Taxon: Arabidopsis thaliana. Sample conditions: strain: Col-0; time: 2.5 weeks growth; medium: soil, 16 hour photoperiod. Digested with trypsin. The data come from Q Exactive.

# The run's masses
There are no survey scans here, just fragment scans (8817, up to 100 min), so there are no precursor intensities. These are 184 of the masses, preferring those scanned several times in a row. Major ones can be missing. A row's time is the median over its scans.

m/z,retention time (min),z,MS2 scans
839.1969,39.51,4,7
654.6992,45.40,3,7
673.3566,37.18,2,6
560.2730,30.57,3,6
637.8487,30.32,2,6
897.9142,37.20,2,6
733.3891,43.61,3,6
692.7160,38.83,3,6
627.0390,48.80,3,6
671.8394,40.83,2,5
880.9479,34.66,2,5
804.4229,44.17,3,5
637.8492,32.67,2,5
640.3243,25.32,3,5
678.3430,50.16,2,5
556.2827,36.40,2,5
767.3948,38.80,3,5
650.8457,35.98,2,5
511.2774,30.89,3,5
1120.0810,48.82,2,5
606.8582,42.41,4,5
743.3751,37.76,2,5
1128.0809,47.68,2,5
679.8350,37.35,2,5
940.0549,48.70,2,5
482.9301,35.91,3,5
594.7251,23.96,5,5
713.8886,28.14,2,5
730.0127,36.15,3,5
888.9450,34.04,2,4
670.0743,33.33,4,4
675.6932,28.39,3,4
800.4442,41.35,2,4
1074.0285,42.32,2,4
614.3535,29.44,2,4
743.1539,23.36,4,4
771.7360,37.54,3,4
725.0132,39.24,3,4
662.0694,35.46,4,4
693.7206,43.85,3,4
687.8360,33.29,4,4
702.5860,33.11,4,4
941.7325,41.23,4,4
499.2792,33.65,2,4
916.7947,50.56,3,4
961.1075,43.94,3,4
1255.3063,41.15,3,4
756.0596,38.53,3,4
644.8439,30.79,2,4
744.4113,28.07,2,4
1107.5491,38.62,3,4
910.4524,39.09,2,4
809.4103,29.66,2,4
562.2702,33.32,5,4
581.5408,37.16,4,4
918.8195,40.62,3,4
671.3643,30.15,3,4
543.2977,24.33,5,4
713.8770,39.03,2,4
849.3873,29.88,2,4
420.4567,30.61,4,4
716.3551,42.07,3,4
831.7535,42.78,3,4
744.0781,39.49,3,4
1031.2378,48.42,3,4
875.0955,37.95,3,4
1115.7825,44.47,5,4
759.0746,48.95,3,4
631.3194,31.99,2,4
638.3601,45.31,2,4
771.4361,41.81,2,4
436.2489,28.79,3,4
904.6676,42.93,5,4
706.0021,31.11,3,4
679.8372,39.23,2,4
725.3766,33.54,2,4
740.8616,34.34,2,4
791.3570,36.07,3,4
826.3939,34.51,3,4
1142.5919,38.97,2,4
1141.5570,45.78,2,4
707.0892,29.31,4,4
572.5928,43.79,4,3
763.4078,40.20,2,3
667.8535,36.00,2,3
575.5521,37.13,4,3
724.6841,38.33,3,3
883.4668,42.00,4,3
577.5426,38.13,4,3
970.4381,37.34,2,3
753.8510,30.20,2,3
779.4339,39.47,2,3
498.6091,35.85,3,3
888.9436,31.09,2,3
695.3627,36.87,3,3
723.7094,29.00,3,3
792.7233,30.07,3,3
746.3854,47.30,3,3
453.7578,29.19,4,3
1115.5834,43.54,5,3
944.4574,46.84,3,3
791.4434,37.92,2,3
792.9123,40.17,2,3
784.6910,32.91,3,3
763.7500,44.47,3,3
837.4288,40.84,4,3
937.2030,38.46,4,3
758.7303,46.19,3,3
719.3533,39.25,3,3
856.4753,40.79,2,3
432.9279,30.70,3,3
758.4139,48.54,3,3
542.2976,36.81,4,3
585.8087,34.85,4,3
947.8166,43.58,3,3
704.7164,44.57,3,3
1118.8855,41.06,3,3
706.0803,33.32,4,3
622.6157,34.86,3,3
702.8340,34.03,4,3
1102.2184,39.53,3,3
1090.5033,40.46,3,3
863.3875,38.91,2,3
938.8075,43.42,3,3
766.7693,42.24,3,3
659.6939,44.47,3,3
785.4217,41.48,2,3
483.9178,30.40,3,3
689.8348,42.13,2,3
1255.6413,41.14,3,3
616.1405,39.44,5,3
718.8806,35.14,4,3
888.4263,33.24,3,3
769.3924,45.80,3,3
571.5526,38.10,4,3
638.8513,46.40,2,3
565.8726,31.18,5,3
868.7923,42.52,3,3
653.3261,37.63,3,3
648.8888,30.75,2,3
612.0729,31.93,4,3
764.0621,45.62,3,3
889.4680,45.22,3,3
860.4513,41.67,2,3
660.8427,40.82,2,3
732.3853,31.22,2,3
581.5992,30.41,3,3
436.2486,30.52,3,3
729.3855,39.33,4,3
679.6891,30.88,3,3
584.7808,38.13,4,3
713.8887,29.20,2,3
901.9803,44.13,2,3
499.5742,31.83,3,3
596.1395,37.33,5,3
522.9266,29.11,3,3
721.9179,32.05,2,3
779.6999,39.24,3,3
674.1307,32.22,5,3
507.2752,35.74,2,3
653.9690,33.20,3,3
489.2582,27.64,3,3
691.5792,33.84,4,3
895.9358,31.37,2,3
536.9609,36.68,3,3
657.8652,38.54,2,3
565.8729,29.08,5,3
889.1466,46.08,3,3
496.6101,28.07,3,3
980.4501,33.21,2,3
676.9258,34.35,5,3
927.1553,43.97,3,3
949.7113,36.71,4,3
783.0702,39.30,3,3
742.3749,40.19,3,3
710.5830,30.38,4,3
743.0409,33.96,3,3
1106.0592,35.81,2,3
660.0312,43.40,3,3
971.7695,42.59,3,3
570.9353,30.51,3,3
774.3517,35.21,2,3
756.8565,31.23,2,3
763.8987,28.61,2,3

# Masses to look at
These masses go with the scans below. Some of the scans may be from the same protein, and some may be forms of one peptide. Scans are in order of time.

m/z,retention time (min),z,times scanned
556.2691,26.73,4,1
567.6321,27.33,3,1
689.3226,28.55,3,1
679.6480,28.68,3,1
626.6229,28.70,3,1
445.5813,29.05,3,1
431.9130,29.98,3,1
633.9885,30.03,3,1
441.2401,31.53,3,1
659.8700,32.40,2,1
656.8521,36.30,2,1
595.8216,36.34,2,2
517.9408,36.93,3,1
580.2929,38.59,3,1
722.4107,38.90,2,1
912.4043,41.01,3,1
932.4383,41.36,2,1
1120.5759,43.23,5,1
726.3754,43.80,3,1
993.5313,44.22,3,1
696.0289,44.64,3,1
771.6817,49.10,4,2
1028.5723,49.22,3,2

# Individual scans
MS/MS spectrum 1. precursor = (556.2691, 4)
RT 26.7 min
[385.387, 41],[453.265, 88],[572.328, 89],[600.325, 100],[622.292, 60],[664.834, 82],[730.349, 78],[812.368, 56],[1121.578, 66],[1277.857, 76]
Ion assignments: 622.292 y11²⁺, 730.349 y13²⁺ +DT, 453.265 b5, 600.325 b6 +F, 572.328 a6
Putative peptide: RAPAGFYDTADEDRPADQVK
Chance of being right: 60%
Alternative assignments: none close

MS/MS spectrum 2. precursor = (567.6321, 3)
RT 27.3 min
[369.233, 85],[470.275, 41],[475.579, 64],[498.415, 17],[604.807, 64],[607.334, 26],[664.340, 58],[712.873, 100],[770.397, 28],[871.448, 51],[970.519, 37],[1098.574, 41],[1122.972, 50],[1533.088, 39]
Ion assignments: 470.275 y4, 607.334 y5 +H, 770.397 y6 +Y, 871.448 y7 +T, 970.519 y8 +V, 1098.574 y9 +Q, 664.340 y11²⁺ +TQ, 712.873 y12²⁺ +P, 475.579 y12³⁺
Putative peptide: YLPTQQVTYHTPPR
Chance of being right: 99%
Alternative assignments: none close

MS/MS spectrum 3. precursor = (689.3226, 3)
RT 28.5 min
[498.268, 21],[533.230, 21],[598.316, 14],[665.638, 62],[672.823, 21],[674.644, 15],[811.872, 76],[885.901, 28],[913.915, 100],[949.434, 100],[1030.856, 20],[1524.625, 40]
Ion assignments: 672.823 y12²⁺, 811.872 y14²⁺ +YD, 913.915 y16²⁺ +GF, 949.434 y17²⁺ +A, 665.638 y18³⁺ +P
Putative peptide: APAGFYDTADEDRPADQVK
Chance of being right: 60%
Alternative assignments: none close

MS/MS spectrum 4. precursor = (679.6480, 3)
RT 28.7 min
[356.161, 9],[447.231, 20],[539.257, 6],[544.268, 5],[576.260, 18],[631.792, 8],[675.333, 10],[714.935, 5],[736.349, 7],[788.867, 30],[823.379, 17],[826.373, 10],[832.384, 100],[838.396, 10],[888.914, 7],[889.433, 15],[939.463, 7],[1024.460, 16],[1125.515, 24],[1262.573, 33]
Ion assignments: 576.260 y5, 675.333 y6 +V, 838.396 y7 +Y, 1024.460 y9 +GE, 1125.515 y10 +T, 1262.573 y11 +H, 631.792 y11²⁺, 788.867 y14²⁺ +SVQ, 832.384 y15²⁺ +S, 888.914 y16²⁺ +I, 736.349 y13-H2O²⁺, 823.379 y15-H2O²⁺, 356.161 b3-H2O
Putative peptide: EMISSVQHTGEYVEGENK
Chance of being right: 99%
Alternative assignments: none close

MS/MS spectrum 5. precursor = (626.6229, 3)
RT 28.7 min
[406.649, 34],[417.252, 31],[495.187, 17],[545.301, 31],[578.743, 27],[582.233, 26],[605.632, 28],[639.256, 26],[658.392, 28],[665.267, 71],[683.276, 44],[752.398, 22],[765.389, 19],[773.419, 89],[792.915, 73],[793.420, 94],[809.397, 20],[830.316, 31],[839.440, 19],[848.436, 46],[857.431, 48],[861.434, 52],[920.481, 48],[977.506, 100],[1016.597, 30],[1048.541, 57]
Ion assignments: 417.252 y4, 545.301 y5 +Q, 658.392 y6 +I, 773.419 y7 +D, 920.481 y8 +F, 977.506 y9 +G, 1048.541 y10 +A, 495.187 b5, 582.233 b6 +S, 683.276 b7 +T, 830.316 b8 +M[+15.9949], 665.267 b7-H2O, 406.649 b8-H2O²⁺
Putative peptide: HGENGSTM[+15.9949]AGFDIQNVGK
Chance of being right: 99%
Alternative assignments: none close

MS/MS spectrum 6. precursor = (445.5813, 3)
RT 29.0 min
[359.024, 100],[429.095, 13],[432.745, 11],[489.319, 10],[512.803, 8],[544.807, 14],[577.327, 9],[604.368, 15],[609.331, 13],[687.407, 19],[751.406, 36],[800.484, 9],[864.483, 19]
Ion assignments: 604.368 y5, 751.406 y6 +M[+15.9949], 864.483 y7 +I, 432.745 y7²⁺, 687.407 y6-CH4SO, 800.484 y7-CH4SO, 544.807 y9-H2O²⁺, 609.331 y10-H2O²⁺
Putative peptide: VEELIM[+15.9949]DTLKK
Chance of being right: 90%
Alternative assignments: none close

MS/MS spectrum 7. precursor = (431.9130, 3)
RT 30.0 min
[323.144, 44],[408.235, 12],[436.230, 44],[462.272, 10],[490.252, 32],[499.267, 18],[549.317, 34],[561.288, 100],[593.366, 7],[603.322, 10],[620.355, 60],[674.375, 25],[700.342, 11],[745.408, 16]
Ion assignments: 490.252 y4, 561.288 y5 +A, 674.375 y6 +I, 745.408 y7 +A, 323.144 b3 +NAH, 436.230 b4 +L, 549.317 b5 +I, 620.355 b6 +A, 603.322 b6-NH3, 408.235 a4
Putative peptide: NAHLIAIADVEK
Chance of being right: 99%
Alternative assignments: none close

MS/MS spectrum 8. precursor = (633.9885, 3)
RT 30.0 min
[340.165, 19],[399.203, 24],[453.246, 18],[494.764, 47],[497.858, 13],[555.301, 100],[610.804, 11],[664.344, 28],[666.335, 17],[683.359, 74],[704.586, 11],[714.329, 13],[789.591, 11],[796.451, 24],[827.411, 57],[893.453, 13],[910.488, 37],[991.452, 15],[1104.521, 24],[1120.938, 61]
Ion assignments: 555.301 y5, 683.359 y6 +Q, 796.451 y7 +L, 910.488 y8 +N, 453.246 b4, 664.344 b6 +PN, 827.411 b7 +Y, 1104.521 b9 +YN, 666.335 y6-NH3, 893.453 y8-NH3, 340.165 int PQN
Putative peptide: LPQNPNYYNLQGVSHR
Chance of being right: 98%
Alternative assignments: none close

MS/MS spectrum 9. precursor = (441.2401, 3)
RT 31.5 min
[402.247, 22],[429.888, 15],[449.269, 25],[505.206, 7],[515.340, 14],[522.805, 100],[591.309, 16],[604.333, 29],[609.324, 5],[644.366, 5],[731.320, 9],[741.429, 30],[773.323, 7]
Ion assignments: 402.247 y3 +LNR, 644.366 y5 +EL, 741.429 y6 +P, 449.269 y7²⁺ +R, 522.805 y8²⁺ +F, 604.333 y9²⁺ +Y
Putative peptide: NYFRPELLNR
Chance of being right: 99%
Alternative assignments: none close

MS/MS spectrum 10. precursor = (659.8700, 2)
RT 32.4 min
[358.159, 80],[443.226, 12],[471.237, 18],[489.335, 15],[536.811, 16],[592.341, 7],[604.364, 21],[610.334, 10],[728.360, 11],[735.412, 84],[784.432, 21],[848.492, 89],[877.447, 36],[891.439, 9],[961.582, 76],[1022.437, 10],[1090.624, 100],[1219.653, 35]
Compared with scan 6, the neutral mass is about 16.00 Da lighter. Recurring here: scan 6's y5. Moved by the same mass: that scan's y6 to 735.412, y7 to 848.492.
Ion assignments: 489.335 y4, 604.364 y5 +D, 735.412 y6 +M, 848.492 y7 +I, 961.582 y8 +L, 1090.624 y9 +E, 1219.653 y10 +E, 610.334 y10²⁺, 358.159 b3 +VEE, 471.237 b4 +L, 536.811 y9-H2O²⁺
Putative peptide: VEELIMDTLKK
Chance of being right: 99%
Alternative assignments: none close

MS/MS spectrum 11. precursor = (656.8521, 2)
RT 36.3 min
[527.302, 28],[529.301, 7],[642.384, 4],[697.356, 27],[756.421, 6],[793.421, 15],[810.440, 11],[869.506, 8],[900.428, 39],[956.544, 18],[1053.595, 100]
Ion assignments: 529.301 y5, 642.384 y6 +L, 756.421 y7 +N, 869.506 y8 +L, 956.544 y9 +S, 1053.595 y10 +P, 527.302 y10²⁺
Putative peptide: C[+57.0215]VPSLNLGDIPK
Chance of being right: 99%
Alternative assignments: none close

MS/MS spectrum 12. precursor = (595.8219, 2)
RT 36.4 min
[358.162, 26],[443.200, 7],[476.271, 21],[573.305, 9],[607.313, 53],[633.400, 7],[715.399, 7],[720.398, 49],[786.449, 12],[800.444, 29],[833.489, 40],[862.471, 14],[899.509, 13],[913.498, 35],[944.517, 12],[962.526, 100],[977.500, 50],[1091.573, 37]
Against scan 10, this peptide measures about 128.10 Da lighter. Shared peaks include scan 10's b3. Moved by the same mass: that scan's y5 to 476.271 (y4 here), y6 to 607.313 (y5 here), y7 to 720.398 (y6 here), y8 to 833.489 (y7 here), y9 to 962.526 (y8 here).
Ion assignments: 476.271 y4, 607.313 y5 +M, 720.398 y6 +I, 833.489 y7 +L, 962.526 y8 +E, 1091.573 y9 +E, 358.162 b3 +VEE, 944.517 y8-H2O
Putative peptide: VEELIMDTLK
Chance of being right: 99%
Alternative assignments: none close

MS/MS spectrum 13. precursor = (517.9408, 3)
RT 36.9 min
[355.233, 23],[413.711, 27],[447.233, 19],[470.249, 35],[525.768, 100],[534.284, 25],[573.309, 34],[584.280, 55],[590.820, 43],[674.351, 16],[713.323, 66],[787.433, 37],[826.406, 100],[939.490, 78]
Ion assignments: 584.280 y5, 713.323 y6 +E, 826.406 y7 +L, 413.711 y7²⁺, 939.490 y8 +L, 470.249 y8²⁺, 534.284 y9²⁺ +Q, 590.820 y10²⁺ +L, 525.768 y9-NH3²⁺, 355.233 int LLQ
Putative peptide: EELLQLLEHDNAK
Chance of being right: 99%
Alternative assignments: none close

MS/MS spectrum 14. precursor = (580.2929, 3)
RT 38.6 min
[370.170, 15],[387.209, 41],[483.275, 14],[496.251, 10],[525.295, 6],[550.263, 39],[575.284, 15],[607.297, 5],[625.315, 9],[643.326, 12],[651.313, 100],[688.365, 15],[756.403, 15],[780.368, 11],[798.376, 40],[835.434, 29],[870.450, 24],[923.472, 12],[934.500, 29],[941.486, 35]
Ion assignments: 550.263 y4, 651.313 y5 +T, 798.376 y6 +F, 496.251 b5, 643.326 b6 +F, 756.403 b7 +L, 870.450 b8 +N, 941.486 b9 +A, 370.170 y3-NH3, 780.368 y6-H2O, 625.315 b6-H2O, 923.472 b9-H2O
Putative peptide: GSLHTFLNAFTYPDR
Chance of being right: 99%
Alternative assignments: none close

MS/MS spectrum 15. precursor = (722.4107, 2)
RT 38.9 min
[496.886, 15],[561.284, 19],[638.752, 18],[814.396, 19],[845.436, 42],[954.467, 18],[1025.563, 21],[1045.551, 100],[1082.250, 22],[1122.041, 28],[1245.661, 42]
Ion assignments: 561.284 y5, 845.436 y8 +GNL, 1045.551 y10 +SL, 1245.661 y12 +SI
Putative peptide: VVSISLGNLDLEGK
Chance of being right: 90%
Alternative assignments: none close

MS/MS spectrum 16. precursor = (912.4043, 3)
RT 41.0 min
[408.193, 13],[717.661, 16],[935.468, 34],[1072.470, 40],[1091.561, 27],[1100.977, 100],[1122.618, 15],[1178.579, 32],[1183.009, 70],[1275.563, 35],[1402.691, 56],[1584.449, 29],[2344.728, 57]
Ion assignments: 935.468 y7, 1091.561 y9 +GV, 1178.579 y10 +S, 1402.691 y12 +SH, 1072.470 y18²⁺, 1100.977 y19²⁺ +G, 408.193 y3-NH3
Putative peptide: VSGGAYGGFC[+57.0215]DFDSHSGVFSYLSYR
Chance of being right: 90%
Alternative assignments: none close

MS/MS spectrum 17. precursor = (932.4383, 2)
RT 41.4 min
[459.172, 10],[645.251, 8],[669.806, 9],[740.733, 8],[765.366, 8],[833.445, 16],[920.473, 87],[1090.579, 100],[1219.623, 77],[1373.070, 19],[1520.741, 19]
Ion assignments: 833.445 y7, 920.473 y8 +S, 1090.579 y10 +GI, 1219.623 y11 +E, 1520.741 y13 +DW, 459.172 b4, 645.251 b5 +W
Putative peptide: VDEDWEGISSSLEEIR
Chance of being right: 90%
Alternative assignments: none close

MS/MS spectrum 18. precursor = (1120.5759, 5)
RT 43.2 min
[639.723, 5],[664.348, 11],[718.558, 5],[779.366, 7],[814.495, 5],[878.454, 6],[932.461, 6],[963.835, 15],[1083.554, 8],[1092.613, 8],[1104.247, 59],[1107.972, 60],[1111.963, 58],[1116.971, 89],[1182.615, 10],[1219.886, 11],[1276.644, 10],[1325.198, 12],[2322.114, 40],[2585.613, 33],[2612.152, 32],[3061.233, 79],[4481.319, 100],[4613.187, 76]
Ion assignments: nothing assigned
Putative peptide: none found

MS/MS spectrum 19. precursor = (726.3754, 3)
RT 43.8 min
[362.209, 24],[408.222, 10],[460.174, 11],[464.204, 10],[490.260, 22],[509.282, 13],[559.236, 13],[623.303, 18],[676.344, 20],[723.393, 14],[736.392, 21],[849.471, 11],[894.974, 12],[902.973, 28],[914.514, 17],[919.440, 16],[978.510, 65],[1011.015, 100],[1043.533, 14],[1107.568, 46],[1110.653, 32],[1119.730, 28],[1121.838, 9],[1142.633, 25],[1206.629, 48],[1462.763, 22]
Ion assignments: 623.303 y5, 736.392 y6 +I, 849.471 y7 +L, 978.510 y8 +E, 1107.568 y9 +E, 1206.629 y10 +V, 1462.763 y12 +QK, 902.973 y15²⁺ +ENV, 1011.015 y17²⁺ +SE, 914.514 y8-CH4SO, 1142.633 y10-CH4SO, 723.393 y12-NH3²⁺
Putative peptide: GVSEENVQKVEELIM[+15.9949]DTLK
Chance of being right: 99%
Alternative assignments: none close

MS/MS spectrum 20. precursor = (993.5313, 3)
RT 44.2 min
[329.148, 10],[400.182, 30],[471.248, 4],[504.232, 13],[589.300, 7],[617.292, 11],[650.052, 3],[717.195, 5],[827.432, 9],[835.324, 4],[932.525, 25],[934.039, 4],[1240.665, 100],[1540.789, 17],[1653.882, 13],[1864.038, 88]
Ion assignments: 1540.789 y13, 1653.882 y14 +I, 1864.038 y16 +PI, 932.525 y16²⁺, 1240.665 y21²⁺, 329.148 b3 +VDN, 400.182 b4 +A, 617.292 int PYQDL
Putative peptide: VDNAVPYQDLPIIDQHALFQLENVVK
Chance of being right: 60%
Alternative assignments: none close

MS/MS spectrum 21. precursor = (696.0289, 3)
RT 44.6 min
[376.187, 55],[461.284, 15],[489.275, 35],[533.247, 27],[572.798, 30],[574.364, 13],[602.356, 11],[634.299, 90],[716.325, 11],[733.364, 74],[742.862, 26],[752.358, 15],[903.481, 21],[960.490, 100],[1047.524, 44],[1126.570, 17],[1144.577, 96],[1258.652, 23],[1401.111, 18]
Ion assignments: 533.247 y4, 634.299 y5 +T, 733.364 y6 +V, 903.481 y8 +GL, 960.490 y9 +G, 1047.524 y10 +S, 1144.577 y11 +P, 572.798 y11²⁺, 742.862 y14²⁺ +PEN, 376.187 b3 +FLD, 489.275 b4 +L, 602.356 b5 +L, 1126.570 b10, 574.364 a5
Putative peptide: FLDLLPENPSGGLVTWDGR
Chance of being right: 99%
Alternative assignments: none close

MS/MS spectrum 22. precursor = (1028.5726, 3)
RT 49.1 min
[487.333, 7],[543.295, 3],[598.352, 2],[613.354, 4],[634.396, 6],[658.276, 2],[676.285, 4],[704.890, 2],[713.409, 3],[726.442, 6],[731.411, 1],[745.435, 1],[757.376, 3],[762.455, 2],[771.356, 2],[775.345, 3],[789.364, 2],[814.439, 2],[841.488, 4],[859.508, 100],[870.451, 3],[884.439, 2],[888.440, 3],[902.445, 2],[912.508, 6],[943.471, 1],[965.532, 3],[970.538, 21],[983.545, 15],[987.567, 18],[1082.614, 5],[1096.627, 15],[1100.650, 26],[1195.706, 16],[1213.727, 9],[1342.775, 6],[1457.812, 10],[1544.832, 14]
Ion assignments: 487.333 y5, 634.396 y6 +F, 762.455 y7 +Q, 859.508 y8 +P, 987.567 y9 +Q, 1100.650 y10 +L, 1213.727 y11 +L, 1342.775 y12 +E, 1457.812 y13 +D, 1544.832 y14 +S, 613.354 b6, 726.442 b7 +L, 912.508 b9 +GE, 983.545 b10 +A, 1096.627 b11 +L, 1195.706 b12 +V, 745.435 y7-NH3, 970.538 y9-NH3, 965.532 b10-H2O, 543.295 int PQFGI
Putative peptide: ILLESGLGEALVSSGLSDELLQPQFGIGLK
Chance of being right: 99%
Alternative assignments: none close

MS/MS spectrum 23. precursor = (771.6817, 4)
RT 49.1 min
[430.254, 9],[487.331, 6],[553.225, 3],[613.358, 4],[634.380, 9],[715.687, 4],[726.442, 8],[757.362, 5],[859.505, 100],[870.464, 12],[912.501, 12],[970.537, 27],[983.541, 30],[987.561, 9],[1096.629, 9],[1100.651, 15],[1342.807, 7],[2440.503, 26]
Same neutral mass as scan 22, in a different charge state and at about the same time. Recurring here: scan 22's b7, b9, b10, b11, y5, y8, y9 and y10.
Ion assignments: 487.331 y5, 859.505 y8 +PQF, 430.254 y8²⁺, 987.561 y9 +Q, 1100.651 y10 +L, 613.358 b6, 726.442 b7 +L, 912.501 b9 +GE, 983.541 b10 +A, 1096.629 b11 +L, 970.537 y9-NH3
Putative peptide: ILLESGLGEALVSSGLSDELLQPQFGIGLK
Chance of being right: 90%
Alternative assignments: none close

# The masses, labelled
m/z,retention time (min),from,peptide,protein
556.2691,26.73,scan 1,RAPAGFYDTADEDRPADQVK (uncertain),"CDC5, if the peptide is right"
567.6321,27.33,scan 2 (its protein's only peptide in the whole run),YLPTQQVTYHTPPR,D-alanine-D-alanine ligase family (A0A1I9LPE3) (rests on one peptide)
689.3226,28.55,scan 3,APAGFYDTADEDRPADQVK (uncertain),"CDC5, if the peptide is right"
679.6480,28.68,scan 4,EMISSVQHTGEYVEGENK,OVA2
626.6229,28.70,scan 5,HGENGSTM[+15.9949]AGFDIQNVGK,TOC159
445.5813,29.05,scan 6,VEELIM[+15.9949]DTLKK,PREP1
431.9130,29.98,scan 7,NAHLIAIADVEK,CRWN1
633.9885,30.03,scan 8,LPQNPNYYNLQGVSHR,BRR2A
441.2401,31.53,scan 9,NYFRPELLNR,CLPD
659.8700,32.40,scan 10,VEELIMDTLKK,PREP1
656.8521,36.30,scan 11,C[+57.0215]VPSLNLGDIPK,PREP1
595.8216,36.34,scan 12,VEELIMDTLK,PREP1
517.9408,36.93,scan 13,EELLQLLEHDNAK,CDC5
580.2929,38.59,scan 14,GSLHTFLNAFTYPDR,PREP1 (or a close relative)
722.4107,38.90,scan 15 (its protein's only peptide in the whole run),VVSISLGNLDLEGK,HPCA1 (rests on one peptide)
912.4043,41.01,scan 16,VSGGAYGGFC[+57.0215]DFDSHSGVFSYLSYR,PREP1
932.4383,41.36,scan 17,VDEDWEGISSSLEEIR,PREP1
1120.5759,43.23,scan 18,unknown,-
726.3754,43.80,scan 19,GVSEENVQKVEELIM[+15.9949]DTLK,PREP1
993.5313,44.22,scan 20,VDNAVPYQDLPIIDQHALFQLENVVK (uncertain),"OVA2, if the peptide is right"
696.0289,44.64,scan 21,FLDLLPENPSGGLVTWDGR,PREP1
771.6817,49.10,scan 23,ILLESGLGEALVSSGLSDELLQPQFGIGLK,PREP1
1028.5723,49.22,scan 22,ILLESGLGEALVSSGLSDELLQPQFGIGLK,PREP1

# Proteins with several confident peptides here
- Scans 6, 10, 11, 12, 14, 16, 17, 19, 21, 22 and 23: 9 peptides of Presequence protease 1, chloroplastic/mitochondrial (PREP1, Q9LJL3). These scans cover residues 187-201, 422-471, 621-632, 819-834, 864-882 and 934-958 of its 1080 residues. 1 of the peptides could also come from a close relative.